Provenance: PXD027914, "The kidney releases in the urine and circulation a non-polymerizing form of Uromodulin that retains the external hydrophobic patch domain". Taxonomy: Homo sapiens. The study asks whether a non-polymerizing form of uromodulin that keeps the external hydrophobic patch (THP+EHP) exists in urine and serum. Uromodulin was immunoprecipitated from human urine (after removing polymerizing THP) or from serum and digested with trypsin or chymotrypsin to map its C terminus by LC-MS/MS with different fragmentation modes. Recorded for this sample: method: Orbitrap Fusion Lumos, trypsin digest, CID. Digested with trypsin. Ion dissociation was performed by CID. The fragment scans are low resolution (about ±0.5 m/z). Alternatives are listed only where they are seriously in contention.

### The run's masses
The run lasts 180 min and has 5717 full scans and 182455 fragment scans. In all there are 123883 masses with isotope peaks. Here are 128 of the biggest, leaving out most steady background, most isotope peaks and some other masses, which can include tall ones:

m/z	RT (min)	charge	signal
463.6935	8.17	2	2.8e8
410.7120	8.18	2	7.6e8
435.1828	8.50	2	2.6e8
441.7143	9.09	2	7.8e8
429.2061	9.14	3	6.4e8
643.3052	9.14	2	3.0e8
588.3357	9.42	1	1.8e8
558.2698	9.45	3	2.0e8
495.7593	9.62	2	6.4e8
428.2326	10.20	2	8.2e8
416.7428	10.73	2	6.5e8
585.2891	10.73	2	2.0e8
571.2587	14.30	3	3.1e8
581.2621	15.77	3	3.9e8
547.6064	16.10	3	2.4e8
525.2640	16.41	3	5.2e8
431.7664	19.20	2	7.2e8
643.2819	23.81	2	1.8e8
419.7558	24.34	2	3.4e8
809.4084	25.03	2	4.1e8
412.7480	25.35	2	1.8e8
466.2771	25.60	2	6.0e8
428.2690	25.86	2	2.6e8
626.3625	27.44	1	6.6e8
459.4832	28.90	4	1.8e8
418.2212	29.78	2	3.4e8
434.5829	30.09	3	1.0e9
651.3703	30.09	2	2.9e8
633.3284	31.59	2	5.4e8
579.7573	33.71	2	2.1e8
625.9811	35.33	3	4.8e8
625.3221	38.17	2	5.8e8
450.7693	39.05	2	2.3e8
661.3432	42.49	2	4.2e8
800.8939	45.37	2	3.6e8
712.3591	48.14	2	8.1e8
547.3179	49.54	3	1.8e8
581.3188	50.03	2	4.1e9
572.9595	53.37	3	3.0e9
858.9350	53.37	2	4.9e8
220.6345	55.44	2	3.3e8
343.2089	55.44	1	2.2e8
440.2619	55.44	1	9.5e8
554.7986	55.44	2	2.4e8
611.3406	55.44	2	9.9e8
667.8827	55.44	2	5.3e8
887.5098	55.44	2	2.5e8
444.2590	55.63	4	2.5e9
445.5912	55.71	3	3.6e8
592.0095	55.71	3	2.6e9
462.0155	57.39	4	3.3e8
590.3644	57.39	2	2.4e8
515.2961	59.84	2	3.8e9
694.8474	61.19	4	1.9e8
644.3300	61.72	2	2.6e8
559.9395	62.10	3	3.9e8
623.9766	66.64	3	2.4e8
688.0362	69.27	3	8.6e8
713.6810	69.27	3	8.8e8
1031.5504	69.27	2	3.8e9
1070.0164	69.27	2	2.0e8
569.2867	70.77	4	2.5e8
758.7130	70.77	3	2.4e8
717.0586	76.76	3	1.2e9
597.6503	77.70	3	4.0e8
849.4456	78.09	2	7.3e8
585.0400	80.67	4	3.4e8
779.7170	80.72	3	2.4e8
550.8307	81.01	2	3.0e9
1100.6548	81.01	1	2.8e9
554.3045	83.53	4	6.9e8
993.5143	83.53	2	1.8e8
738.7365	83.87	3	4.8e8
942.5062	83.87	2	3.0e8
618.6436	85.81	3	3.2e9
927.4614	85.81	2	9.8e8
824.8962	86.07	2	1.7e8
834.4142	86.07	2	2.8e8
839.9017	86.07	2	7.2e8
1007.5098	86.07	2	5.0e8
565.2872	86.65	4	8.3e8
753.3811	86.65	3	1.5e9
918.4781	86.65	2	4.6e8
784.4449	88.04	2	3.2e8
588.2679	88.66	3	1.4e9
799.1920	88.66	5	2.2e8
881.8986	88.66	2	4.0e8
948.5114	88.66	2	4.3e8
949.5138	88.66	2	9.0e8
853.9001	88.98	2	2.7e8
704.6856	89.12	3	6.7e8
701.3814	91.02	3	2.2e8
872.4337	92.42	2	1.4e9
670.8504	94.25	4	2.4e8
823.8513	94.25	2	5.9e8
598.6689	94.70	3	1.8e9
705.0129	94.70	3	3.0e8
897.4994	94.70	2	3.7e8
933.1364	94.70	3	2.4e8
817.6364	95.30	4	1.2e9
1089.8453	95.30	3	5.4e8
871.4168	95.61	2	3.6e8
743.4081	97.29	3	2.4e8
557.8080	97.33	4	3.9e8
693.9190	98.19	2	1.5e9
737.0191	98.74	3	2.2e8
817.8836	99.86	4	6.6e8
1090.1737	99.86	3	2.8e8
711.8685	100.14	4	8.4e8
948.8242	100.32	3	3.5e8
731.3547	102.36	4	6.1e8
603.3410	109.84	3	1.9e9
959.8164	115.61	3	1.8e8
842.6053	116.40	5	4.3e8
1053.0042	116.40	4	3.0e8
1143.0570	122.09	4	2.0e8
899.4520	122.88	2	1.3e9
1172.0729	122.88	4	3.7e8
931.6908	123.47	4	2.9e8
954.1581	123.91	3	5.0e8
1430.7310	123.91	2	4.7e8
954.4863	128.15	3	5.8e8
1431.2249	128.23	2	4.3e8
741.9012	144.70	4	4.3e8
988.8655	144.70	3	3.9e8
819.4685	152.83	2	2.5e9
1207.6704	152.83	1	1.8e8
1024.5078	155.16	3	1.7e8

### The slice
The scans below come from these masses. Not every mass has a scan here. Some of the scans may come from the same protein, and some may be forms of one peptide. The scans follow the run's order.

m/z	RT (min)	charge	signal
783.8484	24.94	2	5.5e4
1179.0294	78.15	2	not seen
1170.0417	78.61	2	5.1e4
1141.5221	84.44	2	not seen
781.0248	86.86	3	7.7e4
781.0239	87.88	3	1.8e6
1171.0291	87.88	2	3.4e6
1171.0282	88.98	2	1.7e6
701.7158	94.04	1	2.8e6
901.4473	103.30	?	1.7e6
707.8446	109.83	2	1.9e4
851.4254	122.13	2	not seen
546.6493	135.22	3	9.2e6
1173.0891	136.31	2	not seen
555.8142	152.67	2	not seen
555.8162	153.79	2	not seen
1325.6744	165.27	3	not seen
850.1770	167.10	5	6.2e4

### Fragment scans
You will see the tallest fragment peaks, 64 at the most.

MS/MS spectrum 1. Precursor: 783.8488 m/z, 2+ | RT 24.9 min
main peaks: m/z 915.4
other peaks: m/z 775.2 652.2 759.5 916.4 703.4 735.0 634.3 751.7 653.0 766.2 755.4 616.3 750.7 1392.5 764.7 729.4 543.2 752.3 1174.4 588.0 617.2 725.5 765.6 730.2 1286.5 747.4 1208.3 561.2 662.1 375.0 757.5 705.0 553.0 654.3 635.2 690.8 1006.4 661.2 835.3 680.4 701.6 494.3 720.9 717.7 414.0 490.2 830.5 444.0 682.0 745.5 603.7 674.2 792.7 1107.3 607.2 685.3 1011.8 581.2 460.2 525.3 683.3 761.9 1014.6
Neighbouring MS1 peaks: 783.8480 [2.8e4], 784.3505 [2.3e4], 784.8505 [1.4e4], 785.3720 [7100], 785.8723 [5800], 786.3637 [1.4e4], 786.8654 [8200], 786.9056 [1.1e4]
Peak assignments: [(703.4, "y6"), (915.4, "y8"), (588.0, "y10(2+)"), (705.0, "y12(2+)"), (652.2, "b6"), (1107.3, "b10"), (1208.3, "b11"), (1392.5, "b13"), (685.3, "y6-18"), (634.3, "b6-18"), (775.2, "p-18(2+)"), (653.0, "b6 13C"), (916.4, "y8 13C")]
Potential peptides:
1) ASSM[Oxidation]C[Carbamidomethyl]VPDQDTAIR: confident, 99%
Protein: Immunoglobulin heavy constant mu (IGHM, P01871) (or a close relative)

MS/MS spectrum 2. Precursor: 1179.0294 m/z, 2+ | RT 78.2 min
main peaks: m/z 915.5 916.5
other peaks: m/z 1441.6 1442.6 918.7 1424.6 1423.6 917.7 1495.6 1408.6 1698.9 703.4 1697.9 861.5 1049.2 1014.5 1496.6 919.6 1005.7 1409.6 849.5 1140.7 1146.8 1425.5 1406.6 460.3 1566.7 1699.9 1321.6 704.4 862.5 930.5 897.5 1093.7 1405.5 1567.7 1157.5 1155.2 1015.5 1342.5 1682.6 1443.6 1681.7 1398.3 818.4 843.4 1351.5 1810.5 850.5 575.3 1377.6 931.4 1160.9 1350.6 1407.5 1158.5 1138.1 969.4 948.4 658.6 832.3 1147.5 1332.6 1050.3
Peak assignments: [(460.3, "y4"), (575.3, "y5"), (703.4, "y6"), (818.4, "y7"), (915.5, "y8"), (1014.5, "y9"), (1321.6, "y11"), (1408.6, "y12"), (1495.6, "y13"), (1566.7, "y14"), (1681.7, "y15"), (861.5, "b8"), (948.4, "b9"), (1342.5, "b12"), (1441.6, "b13"), (897.5, "y8-18"), (1157.5, "y10-17"), (843.4, "b8-18"), (930.5, "b9-18"), (1423.6, "b13-18"), (1424.6, "b13-17"), (704.4, "y6 13C"), (862.5, "b8 13C"), (916.5, "y8 13C"), (1015.5, "y9 13C"), (1158.5, "y10-17 13C"), (1409.6, "y12 13C"), (1425.5, "b13-17 13C"), (1442.6, "b13 13C"), (1496.6, "y13 13C"), (1567.7, "y14 13C"), (1682.6, "y15 13C")]
Potential peptides:
1) GLTFQQN[Deamidated]ASSM[Oxidation]C[Carbamidomethyl]VPDQDTAIR at M+1: fairly confident, 90%
Protein: Immunoglobulin heavy constant mu (IGHM, P01871) (or a close relative)

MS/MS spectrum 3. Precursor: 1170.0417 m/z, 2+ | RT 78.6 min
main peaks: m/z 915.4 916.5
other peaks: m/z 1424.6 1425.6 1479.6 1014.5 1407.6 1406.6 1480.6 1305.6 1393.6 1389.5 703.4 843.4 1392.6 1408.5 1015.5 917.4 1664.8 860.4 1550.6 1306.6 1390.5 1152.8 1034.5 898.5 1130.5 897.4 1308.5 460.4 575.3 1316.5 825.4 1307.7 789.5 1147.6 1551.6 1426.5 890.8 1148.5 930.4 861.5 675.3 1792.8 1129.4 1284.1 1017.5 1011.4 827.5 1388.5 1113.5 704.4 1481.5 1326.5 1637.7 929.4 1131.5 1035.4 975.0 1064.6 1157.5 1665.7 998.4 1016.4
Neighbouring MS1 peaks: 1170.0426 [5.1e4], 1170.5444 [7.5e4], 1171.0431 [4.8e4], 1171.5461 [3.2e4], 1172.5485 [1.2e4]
Compared with scan 1, the neutral mass is about 772.39 Da heavier. Shared peaks include scan 1's y6 and y8. Moved by the same mass: scan 1's b6 to 1424.6 (b13 here).
Peak assignments: [(460.4, "y4"), (575.3, "y5"), (703.4, "y6"), (915.4, "y8"), (1014.5, "y9"), (1305.6, "y11"), (1392.6, "y12"), (1479.6, "y13"), (1550.6, "y14"), (1664.8, "y15"), (1792.8, "y16"), (675.3, "b6"), (789.5, "b7"), (860.4, "b8"), (1034.5, "b10"), (1424.6, "b13"), (897.4, "y8-18"), (898.5, "y8-17"), (843.4, "b8-17"), (929.4, "b9-18"), (930.4, "b9-17"), (1017.5, "b10-17"), (1147.6, "b11-18"), (1308.5, "b12-17"), (1406.6, "b13-18"), (1407.6, "b13-17"), (704.4, "y6 13C"), (861.5, "b8 13C"), (916.5, "y8 13C"), (1015.5, "y9 13C"), (1035.4, "b10 13C"), (1306.6, "y11 13C"), (1393.6, "y12 13C"), (1408.5, "b13-17 13C"), (1425.6, "b13 13C"), (1480.6, "y13 13C"), (1551.6, "y14 13C"), (1665.7, "y15 13C")]
Potential peptides:
1) GLTFQQNASSMC[Carbamidomethyl]VPDQDTAIR: confident, 99%
Protein: Immunoglobulin heavy constant mu (IGHM, P01871) (or a close relative)

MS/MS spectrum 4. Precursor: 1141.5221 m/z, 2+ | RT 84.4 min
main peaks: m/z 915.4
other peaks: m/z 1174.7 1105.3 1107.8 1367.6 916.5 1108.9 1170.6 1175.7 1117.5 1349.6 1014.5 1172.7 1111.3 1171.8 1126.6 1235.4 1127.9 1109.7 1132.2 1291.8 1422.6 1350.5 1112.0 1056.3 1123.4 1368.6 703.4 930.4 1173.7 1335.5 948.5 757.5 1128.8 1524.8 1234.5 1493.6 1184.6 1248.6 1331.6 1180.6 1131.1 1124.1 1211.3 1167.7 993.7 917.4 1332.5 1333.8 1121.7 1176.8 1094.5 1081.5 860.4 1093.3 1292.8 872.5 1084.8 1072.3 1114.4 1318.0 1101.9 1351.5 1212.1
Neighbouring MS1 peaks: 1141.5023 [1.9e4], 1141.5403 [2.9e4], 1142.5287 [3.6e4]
Relative to scan 3, the neutral mass is about 57.04 Da lighter. Shared peaks include that scan's b8, y6, y8 and y9. Moved by the same mass: scan 3's b13 to 1367.6, y11 to 1248.6, y13 to 1422.6, y14 to 1493.6.
Peak assignments: [(703.4, "y6"), (915.4, "y8"), (1014.5, "y9"), (1117.5, "y10"), (1248.6, "y11"), (1422.6, "y13"), (1493.6, "y14"), (860.4, "b8"), (1367.6, "b13"), (930.4, "b9-17"), (1349.6, "b13-18"), (916.5, "y8 13C"), (1350.5, "b13-18 13C"), (1368.6, "b13 13C")]
Potential peptides:
1) GLTFQQNASSMCVPDQDTAIR: fairly confident, 90%
Protein: Immunoglobulin heavy constant mu (IGHM, P01871) (or a close relative)

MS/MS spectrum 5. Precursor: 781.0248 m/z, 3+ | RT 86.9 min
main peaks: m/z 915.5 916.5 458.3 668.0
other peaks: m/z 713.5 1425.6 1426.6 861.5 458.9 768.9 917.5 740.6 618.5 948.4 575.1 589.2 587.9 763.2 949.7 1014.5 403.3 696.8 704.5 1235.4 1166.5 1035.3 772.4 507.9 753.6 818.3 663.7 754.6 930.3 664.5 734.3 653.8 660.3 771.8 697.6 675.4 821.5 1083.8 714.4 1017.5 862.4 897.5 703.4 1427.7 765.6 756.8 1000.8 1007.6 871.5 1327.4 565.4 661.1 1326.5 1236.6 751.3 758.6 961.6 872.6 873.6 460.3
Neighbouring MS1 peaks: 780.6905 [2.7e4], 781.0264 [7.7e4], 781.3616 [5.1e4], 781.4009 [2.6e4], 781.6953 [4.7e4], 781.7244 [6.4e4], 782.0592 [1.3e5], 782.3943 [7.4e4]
Peak assignments: [(460.3, "y4"), (703.4, "y6"), (818.3, "y7"), (915.5, "y8"), (458.3, "y8(2+)"), (1014.5, "y9"), (587.9, "y10(2+)"), (696.8, "y12(2+)"), (740.6, "y13(2+)"), (961.6, "y17(2+)"), (675.4, "b6"), (861.5, "b8"), (948.4, "b9"), (1166.5, "b11"), (1326.5, "b12"), (1425.6, "b13"), (713.5, "b13(2+)"), (772.4, "b7-18"), (1017.5, "b10-18"), (862.4, "b8 13C"), (916.5, "y8 13C"), (1327.4, "b12 13C"), (1426.6, "b13 13C")]
Potential peptides:
1) GLTFQQN[Deamidated]ASSMC[Carbamidomethyl]VPDQDTAIR at M+1: fairly confident, 90%
Protein: Immunoglobulin heavy constant mu (IGHM, P01871) (or a close relative)

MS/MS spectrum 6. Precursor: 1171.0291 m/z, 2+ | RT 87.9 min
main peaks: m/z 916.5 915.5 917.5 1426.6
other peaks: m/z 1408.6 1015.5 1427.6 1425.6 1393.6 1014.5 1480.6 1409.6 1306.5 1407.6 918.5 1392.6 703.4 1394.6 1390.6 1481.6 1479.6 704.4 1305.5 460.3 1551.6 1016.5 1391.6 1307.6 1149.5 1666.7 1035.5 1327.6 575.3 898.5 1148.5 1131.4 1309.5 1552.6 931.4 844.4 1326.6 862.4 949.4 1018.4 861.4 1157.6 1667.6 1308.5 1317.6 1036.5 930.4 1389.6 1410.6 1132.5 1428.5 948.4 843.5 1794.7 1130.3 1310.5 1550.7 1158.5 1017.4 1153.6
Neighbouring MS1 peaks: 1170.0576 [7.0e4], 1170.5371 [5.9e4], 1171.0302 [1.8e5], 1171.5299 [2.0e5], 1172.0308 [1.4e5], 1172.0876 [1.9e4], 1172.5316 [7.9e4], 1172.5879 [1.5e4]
Peak assignments: [(460.3, "y4"), (575.3, "y5"), (704.4, "y6"), (916.5, "y8"), (1015.5, "y9"), (1306.5, "y11"), (1393.6, "y12"), (1480.6, "y13"), (1551.6, "y14"), (1666.7, "y15"), (1794.7, "y16"), (861.4, "b8"), (948.4, "b9"), (1035.5, "b10"), (1326.6, "b12"), (1425.6, "b13"), (898.5, "y8-18"), (1157.6, "y10-18"), (843.5, "b8-18"), (844.4, "b8-17"), (930.4, "b9-18"), (931.4, "b9-17"), (1017.4, "b10-18"), (1018.4, "b10-17"), (1148.5, "b11-18"), (1149.5, "b11-17"), (1309.5, "b12-17"), (1407.6, "b13-18"), (1408.6, "b13-17"), (917.5, "y8 13C"), (1016.5, "y9 13C"), (1036.5, "b10 13C"), (1307.6, "y11 13C"), (1310.5, "b12-17 13C"), (1394.6, "y12 13C"), (1409.6, "b13-17 13C"), (1481.6, "y13 13C"), (1552.6, "y14 13C"), (1667.6, "y15 13C")]
Potential peptides:
1) GLTFQQN[Deamidated]ASSMC[Carbamidomethyl]VPDQ[Deamidated]DTAIR: fairly confident, 85%
2) GLTFQQ[Deamidated]NASSMC[Carbamidomethyl]VPDQ[Deamidated]DTAIR: doubtful, 5%
Protein: Immunoglobulin heavy constant mu (IGHM, P01871) (or a close relative)

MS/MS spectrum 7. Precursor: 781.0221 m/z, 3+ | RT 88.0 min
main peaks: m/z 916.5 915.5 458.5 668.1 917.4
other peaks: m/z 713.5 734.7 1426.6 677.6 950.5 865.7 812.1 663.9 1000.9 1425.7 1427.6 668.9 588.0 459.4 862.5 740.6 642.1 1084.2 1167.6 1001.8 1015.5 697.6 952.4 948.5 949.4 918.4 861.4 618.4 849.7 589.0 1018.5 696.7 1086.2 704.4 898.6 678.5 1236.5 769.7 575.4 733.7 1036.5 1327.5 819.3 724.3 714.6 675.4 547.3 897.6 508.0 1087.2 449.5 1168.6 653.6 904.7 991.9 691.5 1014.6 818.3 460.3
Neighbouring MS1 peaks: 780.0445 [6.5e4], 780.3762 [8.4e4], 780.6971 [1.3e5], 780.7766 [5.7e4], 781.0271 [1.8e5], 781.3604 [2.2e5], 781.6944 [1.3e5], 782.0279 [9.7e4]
Peak assignments: [(575.4, "y5"), (818.3, "y7"), (915.5, "y8"), (458.5, "y8(2+)"), (1014.6, "y9"), (508.0, "y9(2+)"), (588.0, "y10(2+)"), (653.6, "y11(2+)"), (740.6, "y13(2+)"), (1086.2, "y19(2+)"), (547.3, "b5"), (862.5, "b8"), (1036.5, "b10"), (1167.6, "b11"), (1327.5, "b12"), (1426.6, "b13"), (1084.2, "b20(2+)"), (1168.6, "b11 13C"), (1427.6, "b13 13C")]
Potential peptides:
1) GLTFQQ[Deamidated]N[Deamidated]ASSMC[Carbamidomethyl]VPDQDTAIR: doubtful, 30%
2) GLTFQQN[Deamidated]ASSMC[Carbamidomethyl]VPDQ[Deamidated]DTAIR: doubtful, 30%
3) GLTFQ[Deamidated]Q[Deamidated]NASSMC[Carbamidomethyl]VPDQDTAIR: doubtful, 15%
4) GLTFQ[Deamidated]QN[Deamidated]ASSMC[Carbamidomethyl]VPDQDTAIR: doubtful, 10%
Protein: Immunoglobulin heavy constant mu (IGHM, P01871) (or a close relative)

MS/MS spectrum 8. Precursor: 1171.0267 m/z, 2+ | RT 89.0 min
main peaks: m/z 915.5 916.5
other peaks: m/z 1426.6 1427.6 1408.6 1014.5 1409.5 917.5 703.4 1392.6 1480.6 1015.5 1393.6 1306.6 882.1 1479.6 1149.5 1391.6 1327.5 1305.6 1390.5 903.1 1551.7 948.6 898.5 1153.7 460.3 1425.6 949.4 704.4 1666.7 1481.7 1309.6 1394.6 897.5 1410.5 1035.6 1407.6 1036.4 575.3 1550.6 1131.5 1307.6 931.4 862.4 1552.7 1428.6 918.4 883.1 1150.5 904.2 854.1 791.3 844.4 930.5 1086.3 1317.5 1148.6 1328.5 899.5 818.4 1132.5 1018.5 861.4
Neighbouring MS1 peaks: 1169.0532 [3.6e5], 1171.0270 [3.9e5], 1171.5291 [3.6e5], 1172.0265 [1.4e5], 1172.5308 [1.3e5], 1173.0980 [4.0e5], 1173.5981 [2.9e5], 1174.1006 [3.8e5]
Compared with scan 3, this peptide measures about 1.97 Da heavier. Shared peaks include scan 3's y5, y6, y8, y9, y11, y12, y13 and y14.
Peak assignments: [(460.3, "y4"), (575.3, "y5"), (703.4, "y6"), (818.4, "y7"), (915.5, "y8"), (1014.5, "y9"), (1305.6, "y11"), (1392.6, "y12"), (1479.6, "y13"), (1550.6, "y14"), (1035.6, "y18(2+)"), (791.3, "b7"), (862.4, "b8"), (949.4, "b9"), (1036.4, "b10"), (1327.5, "b12"), (1426.6, "b13"), (898.5, "y8-17"), (844.4, "b8-18"), (931.4, "b9-18"), (1149.5, "b11-18"), (1309.6, "b12-18"), (1408.6, "b13-18"), (704.4, "y6 13C"), (899.5, "y8-17 13C"), (916.5, "y8 13C"), (1015.5, "y9 13C"), (1328.5, "b12 13C"), (1393.6, "y12 13C"), (1409.5, "b13-18 13C"), (1427.6, "b13 13C")]
Potential peptides:
1) GLTFQ[Deamidated]QN[Deamidated]ASSMC[Carbamidomethyl]VPDQDTAIR: tentative, 60%
2) GLTFQ[Deamidated]Q[Deamidated]NASSMC[Carbamidomethyl]VPDQDTAIR: doubtful, 25%
3) GLTFQQ[Deamidated]N[Deamidated]ASSMC[Carbamidomethyl]VPDQDTAIR: doubtful, 15%
Protein: Immunoglobulin heavy constant mu (IGHM, P01871) (or a close relative)

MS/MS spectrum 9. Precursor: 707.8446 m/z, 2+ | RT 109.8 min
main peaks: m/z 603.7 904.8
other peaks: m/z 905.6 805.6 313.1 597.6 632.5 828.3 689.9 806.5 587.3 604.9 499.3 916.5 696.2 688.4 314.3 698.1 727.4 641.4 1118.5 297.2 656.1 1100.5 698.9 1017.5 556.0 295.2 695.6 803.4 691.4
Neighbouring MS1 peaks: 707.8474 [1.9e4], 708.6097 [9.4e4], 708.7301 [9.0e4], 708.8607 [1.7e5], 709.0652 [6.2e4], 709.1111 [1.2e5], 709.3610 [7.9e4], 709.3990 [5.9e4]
Peak assignments: [(297.2, "y2"), (499.3, "y4"), (828.3, "y7"), (587.3, "b5"), (688.4, "b6"), (916.5, "b8"), (1017.5, "b9"), (1100.5, "b10-18")]
Potential peptides:
1) LTC[Carbamidomethyl]LVTDLTTYD: fairly confident, 90%
Protein: Immunoglobulin heavy constant mu (IGHM, P01871) (or a close relative)

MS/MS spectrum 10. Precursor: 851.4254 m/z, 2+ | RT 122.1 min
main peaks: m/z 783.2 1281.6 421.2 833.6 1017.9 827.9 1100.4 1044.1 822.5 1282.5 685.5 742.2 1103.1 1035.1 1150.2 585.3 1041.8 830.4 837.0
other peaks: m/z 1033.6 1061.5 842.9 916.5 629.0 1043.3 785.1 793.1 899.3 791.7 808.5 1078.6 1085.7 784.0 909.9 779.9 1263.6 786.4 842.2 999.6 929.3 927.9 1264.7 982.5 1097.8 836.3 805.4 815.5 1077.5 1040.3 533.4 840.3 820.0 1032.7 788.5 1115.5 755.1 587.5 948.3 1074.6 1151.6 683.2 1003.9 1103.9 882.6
Compared with scan 9, this peptide measures about 287.16 Da heavier. Shared peaks include scan 9's b5 and b8. Moved by the same mass: scan 9's y4 to 786.4 (y7 here), y7 to 1115.5 (y10 here).
Peak assignments: [(421.2, "y4"), (685.5, "y6"), (786.4, "y7"), (899.3, "y8"), (1115.5, "y10"), (587.5, "b5"), (916.5, "b8"), (1281.6, "b11"), (999.6, "b9-18"), (1263.6, "b11-18"), (1264.7, "b11-18 13C"), (1282.5, "b11 13C")]
Potential peptides:
1) LTC[Carbamidomethyl]LVTDLTTYDSVT: tentative, 50%
Protein: Immunoglobulin heavy constant mu (IGHM, P01871) (or a close relative), if the peptide is right

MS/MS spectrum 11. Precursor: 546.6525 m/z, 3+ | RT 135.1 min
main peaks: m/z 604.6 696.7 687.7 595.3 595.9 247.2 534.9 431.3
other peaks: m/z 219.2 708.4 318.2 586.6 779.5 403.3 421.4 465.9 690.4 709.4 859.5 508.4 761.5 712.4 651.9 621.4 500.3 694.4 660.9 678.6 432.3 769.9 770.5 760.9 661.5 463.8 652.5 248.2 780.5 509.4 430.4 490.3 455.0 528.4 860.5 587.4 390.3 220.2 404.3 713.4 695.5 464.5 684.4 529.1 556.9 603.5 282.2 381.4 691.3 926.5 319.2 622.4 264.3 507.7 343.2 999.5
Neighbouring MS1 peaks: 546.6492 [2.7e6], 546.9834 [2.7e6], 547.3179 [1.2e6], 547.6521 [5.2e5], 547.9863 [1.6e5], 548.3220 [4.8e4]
Peak assignments: [(508.4, "y4"), (621.4, "y5"), (708.4, "y6"), (779.5, "y7"), (390.3, "y7(2+)"), (926.5, "y8"), (463.8, "y8(2+)"), (604.6, "y11(2+)"), (660.9, "y12(2+)"), (696.7, "y13(2+)"), (769.9, "y14(2+)"), (247.2, "b2"), (318.2, "b3"), (431.3, "b4"), (528.4, "b5"), (712.4, "b7"), (859.5, "b8"), (430.4, "b8(2+)"), (465.9, "b9(2+)"), (490.3, "y4-18"), (690.4, "y6-18"), (595.3, "y11-18(2+)"), (694.4, "b7-18"), (421.4, "b8-18(2+)"), (219.2, "a2"), (403.3, "a4"), (432.3, "b4 13C"), (622.4, "y5 13C"), (691.3, "y6-18 13C"), (695.5, "b7-18 13C"), (709.4, "y6 13C"), (713.4, "b7 13C"), (780.5, "y7 13C"), (860.5, "b8 13C")]
Potential peptides:
1) VFAIPPSFASIFLTK: fairly confident, 90%
Protein: Immunoglobulin heavy constant mu (IGHM, P01871) (or a close relative)

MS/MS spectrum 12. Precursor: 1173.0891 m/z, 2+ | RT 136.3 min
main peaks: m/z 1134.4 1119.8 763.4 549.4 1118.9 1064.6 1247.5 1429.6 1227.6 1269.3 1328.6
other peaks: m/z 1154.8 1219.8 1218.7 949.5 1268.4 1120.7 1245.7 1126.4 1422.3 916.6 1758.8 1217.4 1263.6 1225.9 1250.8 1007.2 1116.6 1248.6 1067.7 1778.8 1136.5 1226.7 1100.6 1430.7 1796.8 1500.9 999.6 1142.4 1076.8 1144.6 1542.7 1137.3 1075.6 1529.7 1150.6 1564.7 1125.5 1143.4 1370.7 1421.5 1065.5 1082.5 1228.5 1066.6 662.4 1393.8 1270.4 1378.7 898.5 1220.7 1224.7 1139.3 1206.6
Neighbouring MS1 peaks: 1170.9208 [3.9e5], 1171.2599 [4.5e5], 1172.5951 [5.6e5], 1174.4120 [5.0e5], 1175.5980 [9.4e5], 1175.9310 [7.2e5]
Relative to scan 9, this peptide measures about 930.49 Da heavier. The peaks in common include scan 9's b8. Moved by the same mass: scan 9's y2 to 1227.6 (y10 here), y4 to 1429.6 (y12 here), y7 to 1758.8 (y15 here).
Peak assignments: [(549.4, "y4"), (662.4, "y5"), (763.4, "y6"), (949.5, "y8"), (1064.6, "y9"), (1227.6, "y10"), (1328.6, "y11"), (1429.6, "y12"), (1542.7, "y13"), (1758.8, "y15"), (1116.6, "y19(2+)"), (916.6, "b8"), (1118.9, "b10"), (1796.8, "b16"), (898.5, "b8-18"), (999.6, "b9-18"), (1100.6, "b10-18"), (1263.6, "b11-18"), (1378.7, "b12-18"), (1564.7, "b14-18"), (1778.8, "b16-18"), (1065.5, "y9 13C"), (1228.5, "y10 13C"), (1430.7, "y12 13C")]
Potential peptides:
1) LTC[Carbamidomethyl]LVTDLTTYDSVTISWTR: confident, 99%
Protein: Immunoglobulin heavy constant mu (IGHM, P01871) (or a close relative)

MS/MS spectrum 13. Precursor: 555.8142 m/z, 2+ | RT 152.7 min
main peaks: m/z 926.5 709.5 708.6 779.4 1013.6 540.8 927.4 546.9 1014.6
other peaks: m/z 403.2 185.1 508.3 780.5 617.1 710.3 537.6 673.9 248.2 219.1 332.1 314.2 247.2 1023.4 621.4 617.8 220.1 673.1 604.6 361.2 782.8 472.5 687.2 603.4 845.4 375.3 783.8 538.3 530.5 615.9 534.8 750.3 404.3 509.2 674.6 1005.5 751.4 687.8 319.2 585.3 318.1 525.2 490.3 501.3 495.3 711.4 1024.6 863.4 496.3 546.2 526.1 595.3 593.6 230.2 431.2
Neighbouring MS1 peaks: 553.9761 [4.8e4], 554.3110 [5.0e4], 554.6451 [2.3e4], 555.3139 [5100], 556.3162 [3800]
Compared with scan 11, the neutral mass is about 527.32 Da lighter. The peaks in common include scan 11's y4, y5, y6, y7 and y8. Moved by the same mass: that scan's b7 to 185.1 (b2 here), b8 to 332.1 (b3 here).
Peak assignments: [(248.2, "y2"), (361.2, "y3"), (508.3, "y4"), (621.4, "y5"), (708.6, "y6"), (779.4, "y7"), (926.5, "y8"), (1013.6, "y9"), (185.1, "b2"), (332.1, "b3"), (403.2, "b4"), (750.3, "b7"), (863.4, "b8"), (230.2, "y2-18"), (314.2, "b3-18"), (585.3, "b6-18"), (845.4, "b8-18"), (375.3, "a4"), (546.9, "p-18(2+)"), (404.3, "b4 13C"), (509.2, "y4 13C"), (780.5, "y7 13C"), (927.4, "y8 13C"), (1014.6, "y9 13C")]
Potential peptides:
1) PSFASIFLTK: confident, 99%
Protein: Immunoglobulin heavy constant mu (IGHM, P01871) (or a close relative)

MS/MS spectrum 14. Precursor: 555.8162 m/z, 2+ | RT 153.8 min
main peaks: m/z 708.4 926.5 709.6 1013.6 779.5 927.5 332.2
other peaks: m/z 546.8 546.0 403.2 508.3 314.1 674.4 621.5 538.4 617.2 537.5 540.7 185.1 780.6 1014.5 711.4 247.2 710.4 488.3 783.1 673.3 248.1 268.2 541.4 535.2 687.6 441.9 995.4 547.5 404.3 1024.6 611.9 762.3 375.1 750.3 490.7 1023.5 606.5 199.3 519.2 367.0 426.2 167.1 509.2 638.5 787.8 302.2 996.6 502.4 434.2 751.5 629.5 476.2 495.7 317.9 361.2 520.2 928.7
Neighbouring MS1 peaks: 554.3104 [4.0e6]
Same precursor as scan 13. Shared peaks include that scan's b7, y3, y4, y5, y6, y7, y8 and y9.
Peak assignments: [(361.2, "y3"), (508.3, "y4"), (621.5, "y5"), (708.4, "y6"), (779.5, "y7"), (926.5, "y8"), (1013.6, "y9"), (185.1, "b2"), (332.2, "b3"), (403.2, "b4"), (750.3, "b7"), (167.1, "b2-18"), (314.1, "b3-18"), (546.8, "p-18(2+)"), (404.3, "b4 13C"), (509.2, "y4 13C"), (780.6, "y7 13C"), (927.5, "y8 13C"), (1014.5, "y9 13C")]
Potential peptides:
1) PSFASIFLTK: confident, 99%
Protein: Immunoglobulin heavy constant mu (IGHM, P01871) (or a close relative)

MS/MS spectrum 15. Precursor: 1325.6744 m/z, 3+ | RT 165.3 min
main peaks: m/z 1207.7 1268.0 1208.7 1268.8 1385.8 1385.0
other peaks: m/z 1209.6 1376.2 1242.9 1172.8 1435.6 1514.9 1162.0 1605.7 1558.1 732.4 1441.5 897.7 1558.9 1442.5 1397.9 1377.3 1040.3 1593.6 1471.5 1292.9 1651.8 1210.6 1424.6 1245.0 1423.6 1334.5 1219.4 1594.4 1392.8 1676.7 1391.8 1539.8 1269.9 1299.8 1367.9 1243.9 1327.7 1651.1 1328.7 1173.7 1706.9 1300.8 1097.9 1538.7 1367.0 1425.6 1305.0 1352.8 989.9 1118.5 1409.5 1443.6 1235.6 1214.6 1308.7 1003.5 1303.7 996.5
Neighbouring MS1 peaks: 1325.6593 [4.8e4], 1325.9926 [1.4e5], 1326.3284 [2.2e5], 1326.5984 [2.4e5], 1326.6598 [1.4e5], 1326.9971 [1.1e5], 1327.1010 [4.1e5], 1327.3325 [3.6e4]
Peak assignments: [(1207.7, "y11"), (1391.8, "y13"), (1538.7, "y14"), (897.7, "y16(2+)"), (1040.3, "y19(2+)"), (1097.9, "y20(2+)"), (732.4, "y20(3+)"), (1162.0, "y21(2+)"), (1268.0, "y23(2+)"), (1397.9, "y25(2+)"), (1471.5, "y26(2+)"), (1514.9, "y27(2+)"), (1558.1, "y28(2+)"), (1593.6, "y29(2+)"), (1651.1, "y30(2+)"), (1292.9, "b23(2+)"), (1385.0, "b25(2+)"), (996.5, "y9-17"), (1423.6, "b13-17"), (1208.7, "y11 13C"), (1392.8, "y13 13C")]
Potential peptides:
1) GLTFQQNASSM[Oxidation]C[Carbamidomethyl]VPDQ[Deamidated]DTAIRVFAIPPSFASIFLTK: tentative, 45%
Protein: Immunoglobulin heavy constant mu (IGHM, P01871) (or a close relative), if the peptide is right

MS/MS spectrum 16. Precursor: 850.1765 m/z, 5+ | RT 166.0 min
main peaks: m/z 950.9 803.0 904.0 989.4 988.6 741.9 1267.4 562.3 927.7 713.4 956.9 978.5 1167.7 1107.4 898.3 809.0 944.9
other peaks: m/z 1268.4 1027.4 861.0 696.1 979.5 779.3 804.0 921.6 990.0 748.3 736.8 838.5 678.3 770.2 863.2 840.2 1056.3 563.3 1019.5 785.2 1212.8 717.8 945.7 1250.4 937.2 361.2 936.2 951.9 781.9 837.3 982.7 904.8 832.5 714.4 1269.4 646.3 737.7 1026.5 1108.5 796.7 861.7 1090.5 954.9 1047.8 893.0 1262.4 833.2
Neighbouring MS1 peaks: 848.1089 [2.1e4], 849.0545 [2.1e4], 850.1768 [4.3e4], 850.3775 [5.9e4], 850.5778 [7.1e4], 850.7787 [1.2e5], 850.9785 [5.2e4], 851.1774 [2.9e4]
Peak assignments: [(361.2, "y3"), (562.3, "y5"), (748.3, "y6"), (863.2, "y7"), (978.5, "y8"), (1107.4, "y9"), (1267.4, "y10"), (1212.8, "b23(2+)"), (1262.4, "b24(2+)"), (904.0, "b26(3+)"), (927.7, "b27(3+)"), (1250.4, "y10-17"), (1090.5, "y9-17 or b31(3+)"), (563.3, "y5 13C"), (979.5, "y8 13C"), (1108.5, "y9 13C"), (1268.4, "y10 13C")]
Potential peptides:
1) QN[Deamidated]GEAVKTHTNISESHPN[Deamidated]ATFSAVGEASIC[Carbamidomethyl]EDDWNSGER: doubtful, 30%
2) QN[Deamidated]GEAVKTHTN[Deamidated]ISESHPNATFSAVGEASIC[Carbamidomethyl]EDDWNSGER: doubtful, 30%
3) Q[Deamidated]N[Deamidated]GEAVKTHTNISESHPNATFSAVGEASIC[Carbamidomethyl]EDDWNSGER: doubtful, 15%
4) QNGEAVKTHTN[Deamidated]ISESHPN[Deamidated]ATFSAVGEASIC[Carbamidomethyl]EDDWNSGER: doubtful, 5%
Protein: Immunoglobulin heavy constant mu (IGHM, P01871), if the peptide is right

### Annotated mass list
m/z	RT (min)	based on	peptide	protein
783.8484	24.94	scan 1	ASSM[Oxidation]C[Carbamidomethyl]VPDQDTAIR	IGHM (or a close relative)
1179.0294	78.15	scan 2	GLTFQQN[Deamidated]ASSM[Oxidation]C[Carbamidomethyl]VPDQDTAIR at M+1	IGHM (or a close relative)
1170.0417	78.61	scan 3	GLTFQQNASSMC[Carbamidomethyl]VPDQDTAIR	IGHM (or a close relative)
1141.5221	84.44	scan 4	GLTFQQNASSMCVPDQDTAIR	IGHM (or a close relative)
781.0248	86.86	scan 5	GLTFQQN[Deamidated]ASSMC[Carbamidomethyl]VPDQDTAIR at M+1	IGHM (or a close relative)
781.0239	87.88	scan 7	GLTFQQ[Deamidated]N[Deamidated]ASSMC[Carbamidomethyl]VPDQDTAIR (site uncertain)	IGHM (or a close relative)
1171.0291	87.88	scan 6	GLTFQQN[Deamidated]ASSMC[Carbamidomethyl]VPDQ[Deamidated]DTAIR (site uncertain)	IGHM (or a close relative)
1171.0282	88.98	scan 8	GLTFQ[Deamidated]QN[Deamidated]ASSMC[Carbamidomethyl]VPDQDTAIR (site uncertain)	IGHM (or a close relative)
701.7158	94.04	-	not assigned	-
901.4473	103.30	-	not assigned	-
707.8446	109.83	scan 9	LTC[Carbamidomethyl]LVTDLTTYD	IGHM (or a close relative)
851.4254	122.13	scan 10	LTC[Carbamidomethyl]LVTDLTTYDSVT (uncertain)	IGHM (or a close relative), if the peptide is right
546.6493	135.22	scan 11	VFAIPPSFASIFLTK	IGHM (or a close relative)
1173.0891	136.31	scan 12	LTC[Carbamidomethyl]LVTDLTTYDSVTISWTR	IGHM (or a close relative)
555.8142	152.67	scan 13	PSFASIFLTK	IGHM (or a close relative)
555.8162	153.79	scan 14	PSFASIFLTK	IGHM (or a close relative)
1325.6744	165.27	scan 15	GLTFQQNASSM[Oxidation]C[Carbamidomethyl]VPDQ[Deamidated]DTAIRVFAIPPSFASIFLTK (only a guess)	IGHM (or a close relative), if the peptide is right
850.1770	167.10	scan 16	QN[Deamidated]GEAVKTHTNISESHPN[Deamidated]ATFSAVGEASIC[Carbamidomethyl]EDDWNSGER (only a guess)	IGHM, if the peptide is right

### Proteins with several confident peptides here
- Scans 1, 2, 3, 4, 5, 6, 7, 8, 9, 11, 12, 13 and 14: 6 peptides of Immunoglobulin heavy constant mu (IGHM, P01871). These scans cover residues 203-238 and 242-261 of its 474 residues. Each could also come from a close relative. Scans 10, 15 and 16 may belong here too.